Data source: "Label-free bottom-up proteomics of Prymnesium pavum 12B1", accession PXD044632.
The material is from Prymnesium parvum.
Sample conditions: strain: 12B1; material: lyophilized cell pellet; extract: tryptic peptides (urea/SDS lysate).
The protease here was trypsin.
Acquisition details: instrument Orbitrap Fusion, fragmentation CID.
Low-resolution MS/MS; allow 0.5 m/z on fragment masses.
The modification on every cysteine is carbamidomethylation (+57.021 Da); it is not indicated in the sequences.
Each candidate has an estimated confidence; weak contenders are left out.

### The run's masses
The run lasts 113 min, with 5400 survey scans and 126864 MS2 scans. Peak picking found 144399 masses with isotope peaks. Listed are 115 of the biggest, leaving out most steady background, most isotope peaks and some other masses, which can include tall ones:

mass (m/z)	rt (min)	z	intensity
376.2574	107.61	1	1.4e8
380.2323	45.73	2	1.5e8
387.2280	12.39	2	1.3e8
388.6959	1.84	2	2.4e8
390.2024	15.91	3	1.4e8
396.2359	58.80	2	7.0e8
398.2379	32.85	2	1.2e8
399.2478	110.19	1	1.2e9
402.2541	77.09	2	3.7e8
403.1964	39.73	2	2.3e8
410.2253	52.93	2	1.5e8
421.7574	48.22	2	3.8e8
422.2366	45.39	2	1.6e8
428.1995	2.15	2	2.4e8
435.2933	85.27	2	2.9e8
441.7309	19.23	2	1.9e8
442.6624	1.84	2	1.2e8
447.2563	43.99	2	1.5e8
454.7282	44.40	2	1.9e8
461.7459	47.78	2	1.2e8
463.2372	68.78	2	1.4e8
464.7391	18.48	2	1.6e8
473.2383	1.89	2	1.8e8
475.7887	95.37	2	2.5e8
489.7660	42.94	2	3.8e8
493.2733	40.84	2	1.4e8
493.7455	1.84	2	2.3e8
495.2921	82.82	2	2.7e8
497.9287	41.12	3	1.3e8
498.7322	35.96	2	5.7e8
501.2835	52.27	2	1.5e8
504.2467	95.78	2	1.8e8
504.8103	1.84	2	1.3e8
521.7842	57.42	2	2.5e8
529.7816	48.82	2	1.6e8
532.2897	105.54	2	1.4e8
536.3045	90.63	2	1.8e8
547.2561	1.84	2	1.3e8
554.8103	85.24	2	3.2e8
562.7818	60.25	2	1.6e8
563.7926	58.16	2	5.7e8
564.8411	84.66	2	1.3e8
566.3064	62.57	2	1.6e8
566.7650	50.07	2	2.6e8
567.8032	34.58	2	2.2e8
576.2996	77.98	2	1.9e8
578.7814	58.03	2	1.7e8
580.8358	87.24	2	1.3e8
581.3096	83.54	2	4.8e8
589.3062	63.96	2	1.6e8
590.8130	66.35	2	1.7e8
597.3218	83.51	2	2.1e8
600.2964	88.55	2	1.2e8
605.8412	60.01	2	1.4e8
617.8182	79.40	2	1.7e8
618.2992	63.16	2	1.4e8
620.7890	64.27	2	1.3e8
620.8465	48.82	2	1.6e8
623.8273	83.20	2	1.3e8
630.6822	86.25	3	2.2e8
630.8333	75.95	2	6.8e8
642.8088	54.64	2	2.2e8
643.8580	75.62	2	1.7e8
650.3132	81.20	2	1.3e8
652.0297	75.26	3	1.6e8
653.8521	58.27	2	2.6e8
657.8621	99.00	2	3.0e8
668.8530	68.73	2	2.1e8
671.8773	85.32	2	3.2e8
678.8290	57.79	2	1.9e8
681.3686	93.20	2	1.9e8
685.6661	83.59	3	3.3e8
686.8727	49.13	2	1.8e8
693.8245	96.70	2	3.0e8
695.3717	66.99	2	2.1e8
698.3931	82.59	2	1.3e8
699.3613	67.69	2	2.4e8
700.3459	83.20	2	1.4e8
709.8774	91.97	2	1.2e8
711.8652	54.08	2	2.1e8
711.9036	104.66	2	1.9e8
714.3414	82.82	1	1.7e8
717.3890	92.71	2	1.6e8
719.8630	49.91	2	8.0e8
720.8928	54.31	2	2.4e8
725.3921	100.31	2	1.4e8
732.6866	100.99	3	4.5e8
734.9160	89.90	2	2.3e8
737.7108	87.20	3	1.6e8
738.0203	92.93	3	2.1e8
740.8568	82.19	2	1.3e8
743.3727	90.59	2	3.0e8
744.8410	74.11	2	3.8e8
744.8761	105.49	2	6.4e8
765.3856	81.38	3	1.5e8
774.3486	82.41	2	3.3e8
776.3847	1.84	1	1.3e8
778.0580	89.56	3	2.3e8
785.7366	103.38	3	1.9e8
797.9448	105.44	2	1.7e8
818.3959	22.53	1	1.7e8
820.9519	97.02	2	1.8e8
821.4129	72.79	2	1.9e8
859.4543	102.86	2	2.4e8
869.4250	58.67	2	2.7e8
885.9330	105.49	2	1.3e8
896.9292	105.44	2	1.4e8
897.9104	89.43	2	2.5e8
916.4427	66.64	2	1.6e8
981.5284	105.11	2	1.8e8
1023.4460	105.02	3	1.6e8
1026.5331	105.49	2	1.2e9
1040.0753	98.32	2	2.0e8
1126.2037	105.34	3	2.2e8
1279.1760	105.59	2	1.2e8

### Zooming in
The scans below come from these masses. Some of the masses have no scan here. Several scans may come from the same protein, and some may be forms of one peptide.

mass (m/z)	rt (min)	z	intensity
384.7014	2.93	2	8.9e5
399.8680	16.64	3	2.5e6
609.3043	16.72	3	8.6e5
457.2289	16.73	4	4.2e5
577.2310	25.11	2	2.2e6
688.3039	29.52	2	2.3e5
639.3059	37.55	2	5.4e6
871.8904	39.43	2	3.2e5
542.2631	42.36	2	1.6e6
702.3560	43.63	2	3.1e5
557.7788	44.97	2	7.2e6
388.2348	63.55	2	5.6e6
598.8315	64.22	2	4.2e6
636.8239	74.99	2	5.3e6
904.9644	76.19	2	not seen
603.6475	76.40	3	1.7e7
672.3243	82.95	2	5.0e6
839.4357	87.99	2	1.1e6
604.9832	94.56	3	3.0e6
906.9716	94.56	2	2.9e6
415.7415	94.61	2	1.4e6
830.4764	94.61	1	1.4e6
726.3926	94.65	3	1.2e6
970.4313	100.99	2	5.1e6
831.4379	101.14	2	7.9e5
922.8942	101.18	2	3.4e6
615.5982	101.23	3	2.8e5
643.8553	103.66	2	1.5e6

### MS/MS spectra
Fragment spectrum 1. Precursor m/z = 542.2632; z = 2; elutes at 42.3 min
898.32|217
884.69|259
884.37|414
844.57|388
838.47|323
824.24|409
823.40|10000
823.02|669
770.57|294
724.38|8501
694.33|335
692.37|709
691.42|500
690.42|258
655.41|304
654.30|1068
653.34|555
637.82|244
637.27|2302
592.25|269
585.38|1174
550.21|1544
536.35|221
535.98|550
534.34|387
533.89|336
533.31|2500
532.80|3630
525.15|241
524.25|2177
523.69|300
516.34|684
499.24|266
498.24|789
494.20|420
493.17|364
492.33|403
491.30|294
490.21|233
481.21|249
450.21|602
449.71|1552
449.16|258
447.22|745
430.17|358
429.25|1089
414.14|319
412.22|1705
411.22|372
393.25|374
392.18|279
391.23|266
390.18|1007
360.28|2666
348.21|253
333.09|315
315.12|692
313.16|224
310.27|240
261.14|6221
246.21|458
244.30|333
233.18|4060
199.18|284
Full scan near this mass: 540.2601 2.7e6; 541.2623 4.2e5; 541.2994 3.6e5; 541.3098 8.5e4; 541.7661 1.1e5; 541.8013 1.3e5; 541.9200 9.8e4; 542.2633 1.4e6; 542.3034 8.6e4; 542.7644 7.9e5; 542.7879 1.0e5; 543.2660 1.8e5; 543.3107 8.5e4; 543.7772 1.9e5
First choice: FLVSSCGSAR, probability 0.99
Protein: Uncharacterized protein (AB1Y20_022113, A0AB34JIE5)
Ion assignments: 823.40 -> y8, 724.38 -> y7, 261.14 -> b2, 233.18 -> a2, 532.80 -> precursor-H2O++, 360.28 -> b3, 637.27 -> y6, 412.22 -> y8++, 550.21 -> y5, 429.25 -> b4-H2O, 390.18 -> y4, 447.22 -> b4, 315.12 -> y3-H2O, 516.34 -> b5-H2O, 246.21 -> y2, 824.24 -> y8 isotope, 430.17 -> b4-H2O isotope, 694.33 -> b6, 838.47 -> b8, 333.09 -> y3, 391.23 -> y4 isotope

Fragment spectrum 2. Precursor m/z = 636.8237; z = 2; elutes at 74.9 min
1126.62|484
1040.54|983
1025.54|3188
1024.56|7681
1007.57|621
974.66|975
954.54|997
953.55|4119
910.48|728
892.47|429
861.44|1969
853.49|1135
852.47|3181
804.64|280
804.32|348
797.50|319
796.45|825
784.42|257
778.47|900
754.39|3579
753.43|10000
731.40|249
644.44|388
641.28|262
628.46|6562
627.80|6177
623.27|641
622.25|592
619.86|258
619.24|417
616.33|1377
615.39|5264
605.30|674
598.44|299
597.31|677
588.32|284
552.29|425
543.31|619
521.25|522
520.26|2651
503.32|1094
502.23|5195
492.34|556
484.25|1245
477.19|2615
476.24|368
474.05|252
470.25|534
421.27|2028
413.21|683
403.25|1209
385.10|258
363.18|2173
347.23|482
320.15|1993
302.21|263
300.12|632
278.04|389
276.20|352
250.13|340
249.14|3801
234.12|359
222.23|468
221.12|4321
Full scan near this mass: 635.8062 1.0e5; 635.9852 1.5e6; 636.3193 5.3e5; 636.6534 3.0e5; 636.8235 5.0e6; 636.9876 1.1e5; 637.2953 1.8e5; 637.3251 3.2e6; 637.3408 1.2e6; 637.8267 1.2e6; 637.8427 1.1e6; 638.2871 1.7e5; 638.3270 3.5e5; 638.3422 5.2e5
First choice: TFATVLYNSEK, probability 0.99
Protein: Uncharacterized protein (AB1Y20_012749, A0AB34IIR4)
Ion assignments: 753.43 -> y6, 1024.56 -> y9, 627.80 -> precursor-H2O++, 615.39 -> b6-H2O, 502.23 -> b5-H2O, 221.12 -> a2, 953.55 -> y8, 249.14 -> b2, 754.39 -> y6 isotope, 1025.54 -> y9 isotope, 852.47 -> y7, 520.26 -> b5, 477.19 -> y4, 363.18 -> y3, 421.27 -> b4, 320.15 -> b3, 616.33 -> b6-H2O isotope, 403.25 -> b4-H2O, 853.49 -> y7 isotope, 503.32 -> b5-H2O isotope, 954.54 -> y8 isotope, 778.47 -> b7-H2O, 796.45 -> b7, 910.48 -> b8, 623.27 -> y5-NH3, 1007.57 -> y9-NH3, 622.25 -> y5-H2O, 492.34 -> a5, 521.25 -> b5 isotope, 1126.62 -> b10, 892.47 -> b8-H2O, 276.20 -> y2, 797.50 -> b7 isotope, 302.21 -> b3-H2O

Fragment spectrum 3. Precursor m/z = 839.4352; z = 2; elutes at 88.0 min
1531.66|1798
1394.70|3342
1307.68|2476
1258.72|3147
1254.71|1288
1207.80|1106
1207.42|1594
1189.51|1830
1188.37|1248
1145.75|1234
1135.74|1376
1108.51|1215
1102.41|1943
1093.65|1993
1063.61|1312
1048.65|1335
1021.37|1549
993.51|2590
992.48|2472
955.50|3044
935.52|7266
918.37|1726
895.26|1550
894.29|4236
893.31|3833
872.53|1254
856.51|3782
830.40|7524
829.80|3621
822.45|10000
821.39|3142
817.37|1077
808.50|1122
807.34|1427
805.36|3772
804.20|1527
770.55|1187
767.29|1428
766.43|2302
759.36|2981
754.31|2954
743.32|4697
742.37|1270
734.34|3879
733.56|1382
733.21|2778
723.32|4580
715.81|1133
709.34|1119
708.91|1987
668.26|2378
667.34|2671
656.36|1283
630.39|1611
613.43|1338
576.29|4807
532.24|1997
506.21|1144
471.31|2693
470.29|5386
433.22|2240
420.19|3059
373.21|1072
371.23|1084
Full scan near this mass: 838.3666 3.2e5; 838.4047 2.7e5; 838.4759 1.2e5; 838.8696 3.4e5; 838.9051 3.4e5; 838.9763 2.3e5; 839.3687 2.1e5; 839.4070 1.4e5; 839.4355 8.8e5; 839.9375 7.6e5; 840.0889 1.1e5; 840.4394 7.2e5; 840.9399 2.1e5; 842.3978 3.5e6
First choice: AVLSGDSLIVM(ox)GVDASK, probability 0.99
Protein: Uncharacterized protein (AB1Y20_012749, A0AB34IIR4)
Ion assignments: 822.45 -> y8, 830.40 -> precursor-H2O++, 935.52 -> y9, 576.29 -> y6, 743.32 -> b8, 723.32 -> y7, 856.51 -> b9, 805.36 -> y8-NH3, 1394.70 -> y14, 1258.72 -> b13, 420.19 -> y4, 955.50 -> b10, 754.31 -> y15++, 1307.68 -> y13, 1531.66 -> b16, 630.39 -> b7, 804.20 -> y16++, 1135.74 -> y11, 1048.65 -> y10, 371.23 -> b4

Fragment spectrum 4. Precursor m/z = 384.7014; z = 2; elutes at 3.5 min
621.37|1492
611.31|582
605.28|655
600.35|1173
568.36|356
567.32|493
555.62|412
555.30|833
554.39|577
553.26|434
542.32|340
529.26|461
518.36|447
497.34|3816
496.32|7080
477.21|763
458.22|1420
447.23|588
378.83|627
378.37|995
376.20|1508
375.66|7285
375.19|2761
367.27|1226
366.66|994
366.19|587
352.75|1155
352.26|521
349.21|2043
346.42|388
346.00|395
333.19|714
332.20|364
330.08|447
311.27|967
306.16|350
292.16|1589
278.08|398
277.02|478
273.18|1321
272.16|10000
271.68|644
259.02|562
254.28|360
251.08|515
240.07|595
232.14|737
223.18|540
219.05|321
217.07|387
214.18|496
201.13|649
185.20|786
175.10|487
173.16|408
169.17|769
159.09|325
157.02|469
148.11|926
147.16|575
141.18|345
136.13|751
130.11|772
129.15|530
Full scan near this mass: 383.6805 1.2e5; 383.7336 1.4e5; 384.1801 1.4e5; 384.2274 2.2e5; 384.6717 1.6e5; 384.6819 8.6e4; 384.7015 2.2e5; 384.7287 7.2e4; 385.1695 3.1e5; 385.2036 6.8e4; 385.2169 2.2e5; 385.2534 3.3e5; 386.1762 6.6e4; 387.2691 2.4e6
First choice: APAAGEPR, probability 0.85
Protein: Uncharacterized protein (AB1Y20_012749, A0AB34IIR4)
Ion assignments: 272.16 -> y2, 375.66 -> precursor-H2O++, 349.21 -> y7++, 458.22 -> y4, 600.35 -> y6, 311.27 -> b4, 169.17 -> b2, 175.10 -> y1, 529.26 -> y5, 141.18 -> a2

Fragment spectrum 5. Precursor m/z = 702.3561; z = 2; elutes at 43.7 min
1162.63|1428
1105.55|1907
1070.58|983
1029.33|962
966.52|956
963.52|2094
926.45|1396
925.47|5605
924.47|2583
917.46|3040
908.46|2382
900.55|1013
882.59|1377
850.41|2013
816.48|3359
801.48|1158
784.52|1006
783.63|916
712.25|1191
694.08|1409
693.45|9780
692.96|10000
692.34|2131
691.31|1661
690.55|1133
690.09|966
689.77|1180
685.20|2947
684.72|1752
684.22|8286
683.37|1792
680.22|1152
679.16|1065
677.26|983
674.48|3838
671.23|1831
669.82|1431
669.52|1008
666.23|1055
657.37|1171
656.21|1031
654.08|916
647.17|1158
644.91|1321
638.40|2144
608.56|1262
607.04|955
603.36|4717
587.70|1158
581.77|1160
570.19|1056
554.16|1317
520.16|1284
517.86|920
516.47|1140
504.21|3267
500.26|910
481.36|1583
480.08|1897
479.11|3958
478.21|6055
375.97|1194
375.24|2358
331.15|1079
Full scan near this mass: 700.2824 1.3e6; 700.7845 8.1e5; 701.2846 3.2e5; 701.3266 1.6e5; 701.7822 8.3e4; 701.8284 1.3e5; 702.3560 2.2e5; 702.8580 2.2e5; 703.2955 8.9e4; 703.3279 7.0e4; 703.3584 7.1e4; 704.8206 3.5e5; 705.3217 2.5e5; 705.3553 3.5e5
First choice: LGTSQTNVVEAER, probability 0.90
Protein: Centrosomal protein of 162 kDa (AB1Y20_022254, A0AB34JGE1)
Ion assignments: 692.96 -> precursor-H2O++, 603.36 -> y5, 816.48 -> y7, 504.21 -> y4, 917.46 -> y8, 375.24 -> y3, 882.59 -> b9-H2O, 801.48 -> b8, 331.15 -> a4, 900.55 -> b9

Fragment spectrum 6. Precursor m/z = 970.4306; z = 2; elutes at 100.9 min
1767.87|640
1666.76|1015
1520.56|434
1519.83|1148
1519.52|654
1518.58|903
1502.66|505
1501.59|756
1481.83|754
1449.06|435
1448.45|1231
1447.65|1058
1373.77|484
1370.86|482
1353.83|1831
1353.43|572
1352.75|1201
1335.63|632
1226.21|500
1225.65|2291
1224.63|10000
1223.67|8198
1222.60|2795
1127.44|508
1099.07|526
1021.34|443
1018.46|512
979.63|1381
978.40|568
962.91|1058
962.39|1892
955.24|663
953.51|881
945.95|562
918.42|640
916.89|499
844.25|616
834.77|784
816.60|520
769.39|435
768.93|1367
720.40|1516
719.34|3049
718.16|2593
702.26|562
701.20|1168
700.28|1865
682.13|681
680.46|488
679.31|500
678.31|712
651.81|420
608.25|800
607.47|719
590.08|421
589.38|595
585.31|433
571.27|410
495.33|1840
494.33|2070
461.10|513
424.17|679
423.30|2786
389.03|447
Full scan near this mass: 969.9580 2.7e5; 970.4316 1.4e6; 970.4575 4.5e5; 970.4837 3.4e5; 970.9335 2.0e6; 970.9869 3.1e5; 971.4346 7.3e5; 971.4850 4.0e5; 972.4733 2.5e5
First choice: DTGADEEPFGNEALAFTR, probability 0.90
Protein: Uncharacterized protein (AB1Y20_012749, A0AB34IIR4)
Ion assignments: 1222.60 -> y11, 423.30 -> y3, 718.16 -> b7, 494.33 -> y4, 962.39 -> b9, 700.28 -> b7-H2O, 1666.76 -> y15, 607.47 -> y5, 678.31 -> y6, 424.17 -> y3 isotope, 589.38 -> y5-H2O, 978.40 -> y9, 571.27 -> b6-H2O

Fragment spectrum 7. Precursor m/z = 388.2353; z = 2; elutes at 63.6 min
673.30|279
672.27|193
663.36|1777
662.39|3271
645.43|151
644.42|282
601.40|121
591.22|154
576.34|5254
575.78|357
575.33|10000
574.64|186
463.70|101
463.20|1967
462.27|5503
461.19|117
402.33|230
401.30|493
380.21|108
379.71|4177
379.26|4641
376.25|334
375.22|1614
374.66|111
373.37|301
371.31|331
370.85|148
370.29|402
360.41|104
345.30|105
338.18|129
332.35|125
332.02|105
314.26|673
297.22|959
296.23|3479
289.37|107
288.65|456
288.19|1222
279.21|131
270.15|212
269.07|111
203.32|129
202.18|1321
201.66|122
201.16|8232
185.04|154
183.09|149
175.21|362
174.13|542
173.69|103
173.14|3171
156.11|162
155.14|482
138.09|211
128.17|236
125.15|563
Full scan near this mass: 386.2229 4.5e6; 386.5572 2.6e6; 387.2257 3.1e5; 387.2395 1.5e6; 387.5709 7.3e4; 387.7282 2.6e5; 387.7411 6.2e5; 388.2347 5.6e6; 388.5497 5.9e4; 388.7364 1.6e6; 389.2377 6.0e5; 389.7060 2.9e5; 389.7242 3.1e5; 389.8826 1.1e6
First choice: LSLSSLR, probability 0.90
Protein: Uncharacterized protein (AB1Y20_012749, A0AB34IIR4)
Ion assignments: 575.33 -> y5, 201.16 -> b2, 462.27 -> y4, 379.26 -> precursor-H2O++, 296.23 -> b3-H2O, 662.39 -> y6, 173.14 -> a2, 463.20 -> y4 isotope, 663.36 -> y6 isotope, 375.22 -> y3, 288.19 -> y2, 314.26 -> b3, 401.30 -> b4, 376.25 -> y3 isotope, 373.37 -> a4, 644.42 -> y6-H2O, 270.15 -> y2-H2O

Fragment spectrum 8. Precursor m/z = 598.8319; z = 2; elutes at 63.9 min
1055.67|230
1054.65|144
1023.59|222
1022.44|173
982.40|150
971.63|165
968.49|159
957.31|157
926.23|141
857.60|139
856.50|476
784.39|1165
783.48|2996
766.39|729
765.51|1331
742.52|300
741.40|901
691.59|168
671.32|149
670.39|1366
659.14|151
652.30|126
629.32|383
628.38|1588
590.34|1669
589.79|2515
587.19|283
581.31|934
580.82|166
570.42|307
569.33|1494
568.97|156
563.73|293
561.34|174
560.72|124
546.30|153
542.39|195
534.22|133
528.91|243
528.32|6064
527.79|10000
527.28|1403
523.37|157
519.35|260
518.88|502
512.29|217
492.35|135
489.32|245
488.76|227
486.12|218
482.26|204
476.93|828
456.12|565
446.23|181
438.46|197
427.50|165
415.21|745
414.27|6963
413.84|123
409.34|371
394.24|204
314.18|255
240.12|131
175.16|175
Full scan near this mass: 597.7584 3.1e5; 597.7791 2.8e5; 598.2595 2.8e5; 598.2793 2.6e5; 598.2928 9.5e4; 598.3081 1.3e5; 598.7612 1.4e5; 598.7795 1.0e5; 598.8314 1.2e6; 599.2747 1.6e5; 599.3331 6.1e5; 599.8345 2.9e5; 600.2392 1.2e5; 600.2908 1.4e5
First choice: AAPTDLTIPAAR, probability 0.99
Protein: Uncharacterized protein (AB1Y20_012749, A0AB34IIR4)
Ion assignments: 527.79 -> y10++, 414.27 -> y4, 783.48 -> b8, 589.79 -> precursor-H2O++, 628.38 -> y6, 569.33 -> b6, 527.28 -> y5, 670.39 -> b7, 765.51 -> b8-H2O, 784.39 -> b8 isotope, 741.40 -> y7, 415.21 -> y4 isotope, 766.39 -> b8-H2O isotope, 456.12 -> b5, 518.88 -> y10-H2O++, 856.50 -> y8, 629.32 -> y6 isotope, 570.42 -> b6 isotope, 742.52 -> y7 isotope, 175.16 -> y1, 671.32 -> b7 isotope, 857.60 -> y8 isotope

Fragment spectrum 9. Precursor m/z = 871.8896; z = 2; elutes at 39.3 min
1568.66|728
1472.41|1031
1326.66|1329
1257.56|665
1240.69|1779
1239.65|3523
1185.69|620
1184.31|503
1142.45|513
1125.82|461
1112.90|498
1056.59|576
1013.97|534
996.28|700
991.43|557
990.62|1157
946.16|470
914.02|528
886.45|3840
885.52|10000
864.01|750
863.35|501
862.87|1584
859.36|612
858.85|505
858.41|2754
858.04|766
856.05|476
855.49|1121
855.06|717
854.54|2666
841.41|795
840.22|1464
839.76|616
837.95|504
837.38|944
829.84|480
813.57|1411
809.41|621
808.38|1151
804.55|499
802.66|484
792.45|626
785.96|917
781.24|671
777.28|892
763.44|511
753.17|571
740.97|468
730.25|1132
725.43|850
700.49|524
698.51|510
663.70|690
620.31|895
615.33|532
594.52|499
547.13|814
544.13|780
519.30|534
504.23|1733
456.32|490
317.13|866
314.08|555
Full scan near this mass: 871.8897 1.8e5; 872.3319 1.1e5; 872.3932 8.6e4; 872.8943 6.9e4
First choice: ATEDSPEQPEDQVAAR, probability 0.99
Protein: Centrosomal protein of 162 kDa (AB1Y20_022254, A0AB34JGE1)
Ion assignments: 885.52 -> y8, 886.45 -> y8 isotope, 1239.65 -> y11, 858.41 -> b8, 1240.69 -> y11 isotope, 504.23 -> b5, 862.87 -> precursor-H2O++, 1326.66 -> y12, 730.25 -> b7, 785.96 -> y14++, 620.31 -> y11++, 317.13 -> y3, 1568.66 -> b15, 1142.45 -> y10

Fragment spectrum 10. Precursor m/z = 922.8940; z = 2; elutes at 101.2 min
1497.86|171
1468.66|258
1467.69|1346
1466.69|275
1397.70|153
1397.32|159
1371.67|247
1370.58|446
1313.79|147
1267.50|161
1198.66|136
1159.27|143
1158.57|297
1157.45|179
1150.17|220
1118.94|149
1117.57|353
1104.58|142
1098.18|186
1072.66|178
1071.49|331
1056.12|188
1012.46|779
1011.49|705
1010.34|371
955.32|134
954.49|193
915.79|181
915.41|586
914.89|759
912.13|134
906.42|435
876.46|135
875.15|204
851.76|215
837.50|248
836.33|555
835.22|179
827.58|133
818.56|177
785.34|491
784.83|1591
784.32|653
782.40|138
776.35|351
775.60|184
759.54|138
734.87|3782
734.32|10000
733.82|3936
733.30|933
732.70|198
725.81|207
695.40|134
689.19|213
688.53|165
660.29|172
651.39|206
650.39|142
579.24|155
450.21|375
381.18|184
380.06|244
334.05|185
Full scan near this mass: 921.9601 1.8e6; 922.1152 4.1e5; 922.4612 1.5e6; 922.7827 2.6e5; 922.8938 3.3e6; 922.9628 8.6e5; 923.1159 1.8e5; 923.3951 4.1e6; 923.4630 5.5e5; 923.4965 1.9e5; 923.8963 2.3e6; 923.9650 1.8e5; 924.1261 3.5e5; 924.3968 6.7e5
First choice: DYTPPNFGGDMAEFAGR, probability 0.90
Protein: Uncharacterized protein (AB1Y20_012749, A0AB34IIR4)
Ion assignments: 733.82 -> y14++, 450.21 -> y4, 1010.34 -> y10, 380.06 -> b3

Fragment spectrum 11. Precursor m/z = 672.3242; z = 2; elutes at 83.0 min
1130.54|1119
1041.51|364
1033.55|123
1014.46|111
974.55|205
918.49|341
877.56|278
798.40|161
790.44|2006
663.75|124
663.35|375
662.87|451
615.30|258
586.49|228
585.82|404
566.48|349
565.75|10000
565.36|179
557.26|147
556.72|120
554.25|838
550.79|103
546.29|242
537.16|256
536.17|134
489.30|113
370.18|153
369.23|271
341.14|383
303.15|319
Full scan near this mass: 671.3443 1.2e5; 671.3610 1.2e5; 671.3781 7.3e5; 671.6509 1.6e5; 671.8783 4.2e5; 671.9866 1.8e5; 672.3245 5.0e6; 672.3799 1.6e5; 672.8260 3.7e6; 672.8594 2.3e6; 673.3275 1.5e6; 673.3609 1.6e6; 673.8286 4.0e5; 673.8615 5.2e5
First choice: GGVPDQPFGWGAR, probability 0.99
Protein: Uncharacterized protein (AB1Y20_012749, A0AB34IIR4)
Ion assignments: 565.75 -> y10++, 790.44 -> y7, 1130.54 -> y10, 554.25 -> b6, 663.35 -> precursor-H2O++, 1041.51 -> b10, 918.49 -> y8, 303.15 -> y3, 615.30 -> y11++, 537.16 -> b6-NH3, 546.29 -> y5, 798.40 -> b8, 489.30 -> y4

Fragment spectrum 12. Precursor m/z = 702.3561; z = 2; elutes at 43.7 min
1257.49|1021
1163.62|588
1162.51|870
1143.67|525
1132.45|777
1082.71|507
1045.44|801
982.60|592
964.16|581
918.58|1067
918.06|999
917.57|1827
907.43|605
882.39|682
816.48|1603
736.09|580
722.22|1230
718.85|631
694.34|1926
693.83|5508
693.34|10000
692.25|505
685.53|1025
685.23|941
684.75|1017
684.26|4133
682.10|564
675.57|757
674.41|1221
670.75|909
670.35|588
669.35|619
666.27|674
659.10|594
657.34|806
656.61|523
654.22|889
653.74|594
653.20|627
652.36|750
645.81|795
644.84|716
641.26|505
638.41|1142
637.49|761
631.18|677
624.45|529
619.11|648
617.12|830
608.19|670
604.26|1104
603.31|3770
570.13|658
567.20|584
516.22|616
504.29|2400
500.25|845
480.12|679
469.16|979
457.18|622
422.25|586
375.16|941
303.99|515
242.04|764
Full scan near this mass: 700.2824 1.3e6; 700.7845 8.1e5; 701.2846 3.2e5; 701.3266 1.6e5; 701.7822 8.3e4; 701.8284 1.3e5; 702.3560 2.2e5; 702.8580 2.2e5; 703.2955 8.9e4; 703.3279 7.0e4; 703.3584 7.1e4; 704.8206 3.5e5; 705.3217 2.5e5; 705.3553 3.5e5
Same precursor as scan 5 and at about the same time. Recurring here: scan 5's y3, y4, y5, y7 and y8.
First choice: LGTSQTNVVEAER, probability 0.99
Protein: Centrosomal protein of 162 kDa (AB1Y20_022254, A0AB34JGE1)
Ion assignments: 693.34 -> precursor-H2O++, 603.31 -> y5, 504.29 -> y4, 917.57 -> y8, 816.48 -> y7, 674.41 -> a7, 604.26 -> y5 isotope, 469.16 -> b5-H2O, 375.16 -> y3, 1045.44 -> y9, 645.81 -> y12++, 1082.71 -> b11-H2O

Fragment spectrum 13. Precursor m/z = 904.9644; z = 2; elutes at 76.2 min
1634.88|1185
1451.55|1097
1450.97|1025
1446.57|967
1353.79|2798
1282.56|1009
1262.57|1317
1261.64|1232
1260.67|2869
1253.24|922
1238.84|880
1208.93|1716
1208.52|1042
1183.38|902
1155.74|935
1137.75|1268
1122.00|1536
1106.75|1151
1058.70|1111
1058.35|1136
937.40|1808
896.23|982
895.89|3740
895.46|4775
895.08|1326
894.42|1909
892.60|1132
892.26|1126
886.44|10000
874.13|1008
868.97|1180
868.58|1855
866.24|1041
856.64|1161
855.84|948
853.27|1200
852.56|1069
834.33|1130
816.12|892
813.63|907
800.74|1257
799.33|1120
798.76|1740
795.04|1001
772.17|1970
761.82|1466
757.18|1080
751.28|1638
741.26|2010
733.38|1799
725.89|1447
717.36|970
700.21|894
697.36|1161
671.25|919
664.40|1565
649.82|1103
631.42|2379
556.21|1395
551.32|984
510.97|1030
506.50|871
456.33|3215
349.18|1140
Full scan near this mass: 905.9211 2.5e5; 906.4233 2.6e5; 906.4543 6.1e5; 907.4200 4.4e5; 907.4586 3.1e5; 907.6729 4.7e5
First choice: VVEWSSQVTEHAPALR, probability 0.99
Protein: Uncharacterized protein (AB1Y20_012749, A0AB34IIR4)
Ion assignments: 895.46 -> precursor-H2O++, 456.33 -> y4, 1353.79 -> b12, 894.42 -> y8, 1208.93 -> y11, 664.40 -> y6, 1634.88 -> b15, 799.33 -> b7-NH3, 1282.56 -> b11, 855.84 -> y15++

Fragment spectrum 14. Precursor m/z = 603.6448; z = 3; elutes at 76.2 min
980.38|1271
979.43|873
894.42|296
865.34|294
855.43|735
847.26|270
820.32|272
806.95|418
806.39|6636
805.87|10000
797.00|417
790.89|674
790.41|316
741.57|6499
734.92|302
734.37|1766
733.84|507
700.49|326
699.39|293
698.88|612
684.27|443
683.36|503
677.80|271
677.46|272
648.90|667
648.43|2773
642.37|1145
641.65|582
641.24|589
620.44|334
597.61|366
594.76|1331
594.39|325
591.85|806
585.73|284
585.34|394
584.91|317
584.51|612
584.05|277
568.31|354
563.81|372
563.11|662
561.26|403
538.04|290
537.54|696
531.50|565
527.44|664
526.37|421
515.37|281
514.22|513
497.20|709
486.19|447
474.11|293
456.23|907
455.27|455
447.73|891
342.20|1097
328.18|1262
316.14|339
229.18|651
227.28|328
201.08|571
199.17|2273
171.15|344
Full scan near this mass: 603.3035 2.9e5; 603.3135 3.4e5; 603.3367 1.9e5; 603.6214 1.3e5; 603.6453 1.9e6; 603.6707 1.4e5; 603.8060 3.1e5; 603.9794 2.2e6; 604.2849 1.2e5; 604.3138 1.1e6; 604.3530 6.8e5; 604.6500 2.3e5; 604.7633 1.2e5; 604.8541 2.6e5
The same neutral mass as scan 13, in a different charge state and at about the same time. Recurring here: scan 13's y4, y8 and y15++.
First choice: VVEWSSQVTEHAPALR, probability 0.99
Protein: Uncharacterized protein (AB1Y20_012749, A0AB34IIR4)
Ion assignments: 805.87 -> y14++, 741.57 -> y13++, 648.43 -> y12++, 199.17 -> b2, 328.18 -> b3, 342.20 -> y3-NH3, 456.23 -> y4, 447.73 -> y8++, 855.43 -> y15++, 527.44 -> y5, 514.22 -> b4, 894.42 -> y8, 677.46 -> b12++

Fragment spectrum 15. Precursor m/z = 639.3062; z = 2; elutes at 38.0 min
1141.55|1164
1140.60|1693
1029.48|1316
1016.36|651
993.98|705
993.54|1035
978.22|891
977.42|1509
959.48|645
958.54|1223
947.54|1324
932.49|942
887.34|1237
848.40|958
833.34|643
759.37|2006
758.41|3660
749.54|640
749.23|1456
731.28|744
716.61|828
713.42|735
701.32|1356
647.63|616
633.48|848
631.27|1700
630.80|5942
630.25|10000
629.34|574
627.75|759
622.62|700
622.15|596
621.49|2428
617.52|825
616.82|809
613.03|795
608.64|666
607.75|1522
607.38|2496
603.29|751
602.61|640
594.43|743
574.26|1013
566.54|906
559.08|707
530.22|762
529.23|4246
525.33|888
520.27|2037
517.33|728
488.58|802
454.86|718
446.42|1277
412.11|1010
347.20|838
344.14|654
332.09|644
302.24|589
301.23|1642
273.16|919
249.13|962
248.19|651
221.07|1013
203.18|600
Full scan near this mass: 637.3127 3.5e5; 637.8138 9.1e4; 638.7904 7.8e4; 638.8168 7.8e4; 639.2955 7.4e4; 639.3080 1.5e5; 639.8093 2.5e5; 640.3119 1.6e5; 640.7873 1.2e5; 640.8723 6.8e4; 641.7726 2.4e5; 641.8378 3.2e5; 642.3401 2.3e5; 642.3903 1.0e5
First choice: TFAAEGATPQER, probability 0.99
Protein: Uncharacterized protein (AB1Y20_012749, A0AB34IIR4)
Ion assignments: 529.23 -> y4, 758.41 -> y7, 520.27 -> b5, 759.37 -> y7 isotope, 749.23 -> b8, 701.32 -> y6, 1029.48 -> y10, 887.34 -> y8, 958.54 -> y9, 221.07 -> a2, 249.13 -> b2, 530.22 -> y4 isotope, 731.28 -> b8-H2O, 559.08 -> b6-H2O, 959.48 -> y9 isotope

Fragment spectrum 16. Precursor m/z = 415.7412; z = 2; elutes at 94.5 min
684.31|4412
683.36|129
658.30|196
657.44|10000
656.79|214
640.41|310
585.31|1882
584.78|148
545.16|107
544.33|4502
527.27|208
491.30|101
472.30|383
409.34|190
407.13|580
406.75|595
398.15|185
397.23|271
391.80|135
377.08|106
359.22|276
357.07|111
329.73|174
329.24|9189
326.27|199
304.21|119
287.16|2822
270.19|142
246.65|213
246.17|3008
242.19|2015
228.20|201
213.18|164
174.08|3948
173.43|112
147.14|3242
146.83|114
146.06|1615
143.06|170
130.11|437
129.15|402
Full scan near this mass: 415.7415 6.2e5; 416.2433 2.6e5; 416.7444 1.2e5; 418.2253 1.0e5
First choice: (ac)-MLQGIVK, probability 0.99
Protein: Uncharacterized protein (AB1Y20_012749, A0AB34IIR4)
Ion assignments: 657.44 -> y6, 329.24 -> y6++, 544.33 -> y5, 684.31 -> b6, 174.08 -> b1, 147.14 -> y1, 246.17 -> y2, 287.16 -> b2, 585.31 -> b5, 146.06 -> a1, 406.75 -> precursor-H2O++, 130.11 -> y1-NH3, 129.15 -> y1-H2O, 472.30 -> b4, 640.41 -> y6-NH3, 359.22 -> y3, 397.23 -> b3-H2O, 527.27 -> y5-NH3, 228.20 -> y2-H2O, 658.30 -> y6 isotope, 545.16 -> y5 isotope

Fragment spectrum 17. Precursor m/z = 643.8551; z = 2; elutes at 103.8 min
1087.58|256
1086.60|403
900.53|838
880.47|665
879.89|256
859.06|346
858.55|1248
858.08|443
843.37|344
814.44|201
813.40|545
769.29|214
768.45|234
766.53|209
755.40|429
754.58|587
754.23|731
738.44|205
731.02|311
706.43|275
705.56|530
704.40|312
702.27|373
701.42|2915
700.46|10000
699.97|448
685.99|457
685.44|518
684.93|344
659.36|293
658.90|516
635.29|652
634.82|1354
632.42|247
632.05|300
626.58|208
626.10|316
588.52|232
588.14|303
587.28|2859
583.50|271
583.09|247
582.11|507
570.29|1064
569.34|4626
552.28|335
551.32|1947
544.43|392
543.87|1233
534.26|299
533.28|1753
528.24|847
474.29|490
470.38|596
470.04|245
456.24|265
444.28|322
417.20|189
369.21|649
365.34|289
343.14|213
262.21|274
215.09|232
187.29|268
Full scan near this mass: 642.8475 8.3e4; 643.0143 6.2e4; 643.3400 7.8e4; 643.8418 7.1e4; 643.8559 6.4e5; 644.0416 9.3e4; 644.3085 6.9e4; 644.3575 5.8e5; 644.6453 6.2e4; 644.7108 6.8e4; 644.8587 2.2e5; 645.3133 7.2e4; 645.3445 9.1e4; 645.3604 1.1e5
First choice: VTWSIPEVLSR, probability 0.99
Protein: Uncharacterized protein (AB1Y20_022113, A0AB34JIE5)
Ion assignments: 700.46 -> y6, 569.34 -> b5-H2O, 701.42 -> y6 isotope, 587.28 -> b5, 634.82 -> precursor-H2O++, 543.87 -> y9++, 570.29 -> b5-H2O isotope, 900.53 -> y8, 369.21 -> b3-H2O, 1086.60 -> y9, 588.14 -> b5 isotope, 262.21 -> y2, 1087.58 -> y9 isotope

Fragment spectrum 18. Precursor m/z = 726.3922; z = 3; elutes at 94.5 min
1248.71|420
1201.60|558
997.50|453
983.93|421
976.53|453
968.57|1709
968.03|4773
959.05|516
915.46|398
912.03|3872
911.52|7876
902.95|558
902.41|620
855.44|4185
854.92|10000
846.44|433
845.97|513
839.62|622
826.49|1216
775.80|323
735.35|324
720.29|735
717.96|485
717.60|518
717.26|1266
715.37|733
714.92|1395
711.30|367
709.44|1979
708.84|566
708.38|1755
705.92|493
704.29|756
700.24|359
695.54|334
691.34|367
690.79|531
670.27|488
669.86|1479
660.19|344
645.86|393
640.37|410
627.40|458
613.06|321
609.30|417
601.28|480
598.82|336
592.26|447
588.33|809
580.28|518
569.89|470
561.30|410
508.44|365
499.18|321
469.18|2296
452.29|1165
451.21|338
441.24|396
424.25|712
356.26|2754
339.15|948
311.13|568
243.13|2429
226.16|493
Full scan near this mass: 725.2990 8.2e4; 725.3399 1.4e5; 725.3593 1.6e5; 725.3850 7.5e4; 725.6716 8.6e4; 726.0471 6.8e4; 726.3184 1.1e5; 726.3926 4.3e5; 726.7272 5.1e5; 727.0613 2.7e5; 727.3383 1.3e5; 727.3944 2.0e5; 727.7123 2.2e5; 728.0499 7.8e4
First choice: NGALLGTVLHPQGNMSVELVK, probability 0.90
Protein: Uncharacterized protein (AB1Y20_012749, A0AB34IIR4)
Ion assignments: 854.92 -> y16++, 911.52 -> y17++, 968.03 -> y18++, 356.26 -> b4, 243.13 -> b3, 469.18 -> b5, 709.44 -> b8-NH3, 708.38 -> b8-H2O, 669.86 -> y12++, 826.49 -> y15++, 452.29 -> b5-NH3, 339.15 -> b4-NH3, 839.62 -> b9, 226.16 -> b3-NH3, 627.40 -> b7, 609.30 -> b7-H2O

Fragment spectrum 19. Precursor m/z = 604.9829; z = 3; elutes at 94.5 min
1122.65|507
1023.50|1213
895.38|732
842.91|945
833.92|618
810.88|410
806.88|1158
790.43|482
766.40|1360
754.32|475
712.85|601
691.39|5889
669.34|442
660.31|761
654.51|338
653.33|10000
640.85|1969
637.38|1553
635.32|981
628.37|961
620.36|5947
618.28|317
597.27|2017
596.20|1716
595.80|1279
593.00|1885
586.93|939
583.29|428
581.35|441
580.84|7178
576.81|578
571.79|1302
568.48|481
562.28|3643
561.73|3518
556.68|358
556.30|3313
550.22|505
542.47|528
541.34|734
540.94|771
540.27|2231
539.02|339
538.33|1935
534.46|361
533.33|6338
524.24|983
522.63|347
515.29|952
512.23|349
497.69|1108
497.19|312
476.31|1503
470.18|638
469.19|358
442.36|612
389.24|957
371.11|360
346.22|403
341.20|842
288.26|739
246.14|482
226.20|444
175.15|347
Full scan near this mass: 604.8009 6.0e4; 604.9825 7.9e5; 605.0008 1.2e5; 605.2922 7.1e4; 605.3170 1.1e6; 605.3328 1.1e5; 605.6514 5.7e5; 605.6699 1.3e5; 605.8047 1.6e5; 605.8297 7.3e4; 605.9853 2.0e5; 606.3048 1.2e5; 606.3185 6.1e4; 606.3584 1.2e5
First choice: GAPQDAIIEQVASGSTLR, probability 0.99
Protein: Uncharacterized protein (AB1Y20_012749, A0AB34IIR4)
Ion assignments: 653.33 -> b7, 580.84 -> y11++, 533.33 -> y5, 620.36 -> y6, 691.39 -> y7, 562.28 -> b11++, 540.27 -> b6, 597.27 -> b12++, 640.85 -> b13++, 637.38 -> y12++, 476.31 -> y4, 766.40 -> b8, 571.79 -> y11-H2O++, 1023.50 -> b10, 524.24 -> y10++, 635.32 -> b7-H2O, 628.37 -> y12-H2O++, 389.24 -> y3, 515.29 -> y5-H2O or y10-H2O++, 842.91 -> y16++, 660.31 -> b14-H2O++, 288.26 -> y2, 895.38 -> b9, 833.92 -> y16-H2O++, 712.85 -> b15++, 1122.65 -> b11, 790.43 -> y8, 226.20 -> b3, 669.34 -> b14++, 346.22 -> y7++, 534.46 -> y5 isotope, 469.19 -> b5, 175.15 -> y1, 654.51 -> b7 isotope

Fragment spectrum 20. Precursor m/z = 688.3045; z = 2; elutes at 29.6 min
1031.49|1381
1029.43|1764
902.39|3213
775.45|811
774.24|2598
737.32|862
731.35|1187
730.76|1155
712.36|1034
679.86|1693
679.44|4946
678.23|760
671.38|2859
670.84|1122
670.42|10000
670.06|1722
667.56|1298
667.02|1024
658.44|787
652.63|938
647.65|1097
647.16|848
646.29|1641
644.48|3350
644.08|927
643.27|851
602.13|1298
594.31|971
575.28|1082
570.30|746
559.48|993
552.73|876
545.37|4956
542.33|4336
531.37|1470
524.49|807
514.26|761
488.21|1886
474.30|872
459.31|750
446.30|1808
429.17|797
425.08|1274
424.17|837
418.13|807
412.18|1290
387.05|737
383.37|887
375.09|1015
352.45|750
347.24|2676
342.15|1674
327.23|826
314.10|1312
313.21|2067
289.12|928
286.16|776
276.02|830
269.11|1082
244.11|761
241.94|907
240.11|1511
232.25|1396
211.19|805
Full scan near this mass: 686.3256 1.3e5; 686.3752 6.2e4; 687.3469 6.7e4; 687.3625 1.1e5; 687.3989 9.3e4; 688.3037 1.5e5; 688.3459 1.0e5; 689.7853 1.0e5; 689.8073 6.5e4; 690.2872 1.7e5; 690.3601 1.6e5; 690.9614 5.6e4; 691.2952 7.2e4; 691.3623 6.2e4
First choice: SGAEEGAGAAEVGDR, probability 0.99
Protein: FAM21/CAPZIP domain-containing protein (AB1Y20_021820, A0AB34JN95)
Ion assignments: 679.44 -> precursor-H2O++, 644.48 -> y14++, 902.39 -> y10, 347.24 -> y3, 774.24 -> y8, 446.30 -> y4, 1029.43 -> b12, 646.29 -> y6, 531.37 -> b6, 1031.49 -> y11, 602.13 -> b7, 575.28 -> y5, 712.36 -> b9-H2O, 474.30 -> b5, 647.16 -> y6 isotope, 327.23 -> b4-H2O, 429.17 -> y4-NH3, 514.26 -> b6-NH3

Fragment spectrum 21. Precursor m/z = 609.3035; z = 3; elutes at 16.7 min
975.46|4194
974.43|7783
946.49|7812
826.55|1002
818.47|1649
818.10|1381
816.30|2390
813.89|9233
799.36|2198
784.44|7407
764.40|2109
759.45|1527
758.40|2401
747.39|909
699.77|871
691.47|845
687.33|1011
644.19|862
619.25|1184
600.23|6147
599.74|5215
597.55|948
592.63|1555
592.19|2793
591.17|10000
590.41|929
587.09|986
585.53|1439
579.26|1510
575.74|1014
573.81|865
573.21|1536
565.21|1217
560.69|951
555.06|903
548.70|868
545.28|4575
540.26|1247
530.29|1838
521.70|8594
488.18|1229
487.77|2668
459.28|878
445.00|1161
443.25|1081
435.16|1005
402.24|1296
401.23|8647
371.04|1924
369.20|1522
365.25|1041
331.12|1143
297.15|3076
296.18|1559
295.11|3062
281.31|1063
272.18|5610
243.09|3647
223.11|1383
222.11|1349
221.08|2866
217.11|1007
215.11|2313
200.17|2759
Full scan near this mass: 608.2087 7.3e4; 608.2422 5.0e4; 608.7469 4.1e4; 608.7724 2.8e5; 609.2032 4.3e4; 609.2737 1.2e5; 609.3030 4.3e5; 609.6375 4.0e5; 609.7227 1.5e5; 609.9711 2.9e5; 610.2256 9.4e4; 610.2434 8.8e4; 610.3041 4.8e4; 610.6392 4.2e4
First choice: AKVEQLDSHAQSQQEK, probability 0.99
Protein: Uncharacterized protein (AB1Y20_022113, A0AB34JIE5)
Ion assignments: 813.89 -> y14++, 521.70 -> y9++, 784.44 -> b7, 200.17 -> b2, 764.40 -> y13++, 818.47 -> y7, 579.26 -> y10++, 540.26 -> b10++, 619.25 -> y5, 747.39 -> y6, 699.77 -> y12++

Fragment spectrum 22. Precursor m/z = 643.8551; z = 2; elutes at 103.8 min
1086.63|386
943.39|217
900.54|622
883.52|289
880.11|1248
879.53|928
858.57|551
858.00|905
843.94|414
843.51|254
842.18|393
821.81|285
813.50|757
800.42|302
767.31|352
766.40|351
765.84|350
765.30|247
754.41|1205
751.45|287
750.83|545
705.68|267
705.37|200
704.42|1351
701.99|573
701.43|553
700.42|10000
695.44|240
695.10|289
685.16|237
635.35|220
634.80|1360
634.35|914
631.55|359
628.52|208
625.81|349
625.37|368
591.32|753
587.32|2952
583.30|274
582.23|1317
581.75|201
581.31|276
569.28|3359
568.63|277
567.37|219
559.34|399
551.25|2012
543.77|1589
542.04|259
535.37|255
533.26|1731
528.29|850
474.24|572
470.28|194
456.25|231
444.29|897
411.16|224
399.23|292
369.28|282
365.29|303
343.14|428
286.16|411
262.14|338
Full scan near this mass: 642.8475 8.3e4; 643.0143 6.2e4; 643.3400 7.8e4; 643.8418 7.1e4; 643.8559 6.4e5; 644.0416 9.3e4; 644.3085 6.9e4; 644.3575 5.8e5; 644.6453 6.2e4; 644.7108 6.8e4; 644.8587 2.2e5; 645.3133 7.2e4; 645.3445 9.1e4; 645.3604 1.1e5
Same precursor as scan 17 and at about the same time. Recurring here: scan 17's b5, y2, y6, y8, y9 and y9++.
First choice: VTWSIPEVLSR, probability 0.99
Protein: Uncharacterized protein (AB1Y20_022113, A0AB34JIE5)
Ion assignments: 700.42 -> y6, 569.28 -> b5-H2O, 587.32 -> b5, 543.77 -> y9++, 634.80 -> precursor-H2O++, 900.54 -> y8, 701.43 -> y6 isotope, 559.34 -> a5, 1086.63 -> y9, 262.14 -> y2, 883.52 -> y8-NH3, 369.28 -> b3-H2O

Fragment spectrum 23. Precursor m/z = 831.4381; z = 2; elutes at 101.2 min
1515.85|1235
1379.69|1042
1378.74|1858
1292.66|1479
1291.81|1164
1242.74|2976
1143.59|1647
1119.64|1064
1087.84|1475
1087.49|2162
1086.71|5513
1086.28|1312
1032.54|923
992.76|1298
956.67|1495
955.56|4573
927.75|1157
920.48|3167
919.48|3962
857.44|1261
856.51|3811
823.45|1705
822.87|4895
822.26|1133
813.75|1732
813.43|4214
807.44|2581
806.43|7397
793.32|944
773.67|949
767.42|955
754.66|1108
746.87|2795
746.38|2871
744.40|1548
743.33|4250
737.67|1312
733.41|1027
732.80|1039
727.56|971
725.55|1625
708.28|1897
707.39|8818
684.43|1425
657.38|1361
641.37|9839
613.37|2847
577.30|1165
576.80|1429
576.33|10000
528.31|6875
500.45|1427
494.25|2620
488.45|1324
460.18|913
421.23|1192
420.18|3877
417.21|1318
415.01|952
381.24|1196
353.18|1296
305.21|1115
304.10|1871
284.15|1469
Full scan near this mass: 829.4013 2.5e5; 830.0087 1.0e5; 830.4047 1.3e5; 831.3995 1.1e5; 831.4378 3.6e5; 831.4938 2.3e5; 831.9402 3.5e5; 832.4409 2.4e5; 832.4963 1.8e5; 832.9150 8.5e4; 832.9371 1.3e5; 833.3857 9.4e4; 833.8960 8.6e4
Compared with scan 3, the neutral mass is about 15.99 Da lighter. The peaks in common include that scan's b8, b9, b10, y4 and y6. Moved by the same mass: that scan's b13 to 1242.74, b16 to 1515.85, y7 to 707.39, y8 to 806.43, y9 to 919.48.
First choice: AVLSGDSLIVMGVDASK, probability 0.99
Protein: Uncharacterized protein (AB1Y20_012749, A0AB34IIR4)
Ion assignments: 576.33 -> y6, 707.39 -> y7, 806.43 -> y8, 1086.71 -> b11, 822.87 -> precursor-H2O++, 955.56 -> b10, 743.33 -> b8, 919.48 -> y9, 420.18 -> y4, 856.51 -> b9, 1242.74 -> b13, 746.38 -> y15++, 807.44 -> y8 isotope, 708.28 -> y7 isotope, 1378.74 -> y14, 1143.59 -> b12, 744.40 -> b8 isotope, 956.67 -> b10 isotope, 284.15 -> b3, 353.18 -> b4-H2O, 857.44 -> b9 isotope, 1515.85 -> b16, 421.23 -> y4 isotope, 1291.81 -> y13, 305.21 -> y3, 1119.64 -> y11, 1379.69 -> y14 isotope, 1032.54 -> y10, 460.18 -> y9++

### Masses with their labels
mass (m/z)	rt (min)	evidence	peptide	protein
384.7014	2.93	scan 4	APAAGEPR	Uncharacterized protein (A0AB34IIR4)
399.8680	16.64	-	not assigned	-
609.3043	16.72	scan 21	AKVEQLDSHAQSQQEK	Uncharacterized protein (A0AB34JIE5)
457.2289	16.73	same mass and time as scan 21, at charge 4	AKVEQLDSHAQSQQEK	Uncharacterized protein (A0AB34JIE5)
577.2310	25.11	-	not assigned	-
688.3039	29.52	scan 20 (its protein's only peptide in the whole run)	SGAEEGAGAAEVGDR	FAM21/CAPZIP domain-containing protein (A0AB34JN95) (rests on one peptide)
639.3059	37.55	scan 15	TFAAEGATPQER	Uncharacterized protein (A0AB34IIR4)
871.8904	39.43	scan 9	ATEDSPEQPEDQVAAR	Centrosomal protein of 162 kDa (A0AB34JGE1)
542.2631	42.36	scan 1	FLVSSCGSAR	Uncharacterized protein (A0AB34JIE5)
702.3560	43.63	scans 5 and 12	LGTSQTNVVEAER	Centrosomal protein of 162 kDa (A0AB34JGE1)
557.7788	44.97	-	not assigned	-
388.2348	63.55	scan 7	LSLSSLR	Uncharacterized protein (A0AB34IIR4)
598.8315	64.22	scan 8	AAPTDLTIPAAR	Uncharacterized protein (A0AB34IIR4)
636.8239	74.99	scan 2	TFATVLYNSEK	Uncharacterized protein (A0AB34IIR4)
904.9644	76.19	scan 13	VVEWSSQVTEHAPALR	Uncharacterized protein (A0AB34IIR4)
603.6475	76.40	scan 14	VVEWSSQVTEHAPALR	Uncharacterized protein (A0AB34IIR4)
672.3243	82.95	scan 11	GGVPDQPFGWGAR	Uncharacterized protein (A0AB34IIR4)
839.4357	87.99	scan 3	AVLSGDSLIVM(ox)GVDASK	Uncharacterized protein (A0AB34IIR4)
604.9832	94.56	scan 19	GAPQDAIIEQVASGSTLR	Uncharacterized protein (A0AB34IIR4)
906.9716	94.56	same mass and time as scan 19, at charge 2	GAPQDAIIEQVASGSTLR	Uncharacterized protein (A0AB34IIR4)
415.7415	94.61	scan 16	(ac)-MLQGIVK	Uncharacterized protein (A0AB34IIR4)
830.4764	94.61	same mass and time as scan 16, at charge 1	(ac)-MLQGIVK	Uncharacterized protein (A0AB34IIR4)
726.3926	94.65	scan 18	NGALLGTVLHPQGNMSVELVK	Uncharacterized protein (A0AB34IIR4)
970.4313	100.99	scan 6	DTGADEEPFGNEALAFTR	Uncharacterized protein (A0AB34IIR4)
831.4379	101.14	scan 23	AVLSGDSLIVMGVDASK	Uncharacterized protein (A0AB34IIR4)
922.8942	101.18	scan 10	DYTPPNFGGDMAEFAGR	Uncharacterized protein (A0AB34IIR4)
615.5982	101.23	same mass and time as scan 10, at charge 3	DYTPPNFGGDMAEFAGR	Uncharacterized protein (A0AB34IIR4)
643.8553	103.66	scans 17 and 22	VTWSIPEVLSR	Uncharacterized protein (A0AB34JIE5)

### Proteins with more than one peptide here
- Scans 1, 17, 21 and 22: 3 peptides of Uncharacterized protein (AB1Y20_022113, A0AB34JIE5). These scans cover residues 192-202, 283-292 and 347-362 of its 372 residues.
- Scans 2, 3, 4, 6, 7, 8, 10, 11, 13, 14, 15, 16, 18, 19 and 23: 13 peptides of Uncharacterized protein (AB1Y20_012749, A0AB34IIR4). These scans cover residues 1-24, 46-58, 109-116, 167-184, 246-266, 272-287, 303-319, 341-347, 384-406, 459-470 and 526-543 of its 883 residues.
- Scans 5, 9 and 12: 2 peptides of Centrosomal protein of 162 kDa (AB1Y20_022254, A0AB34JGE1). These scans cover residues 371-386 and 1050-1062 of its 1566 residues.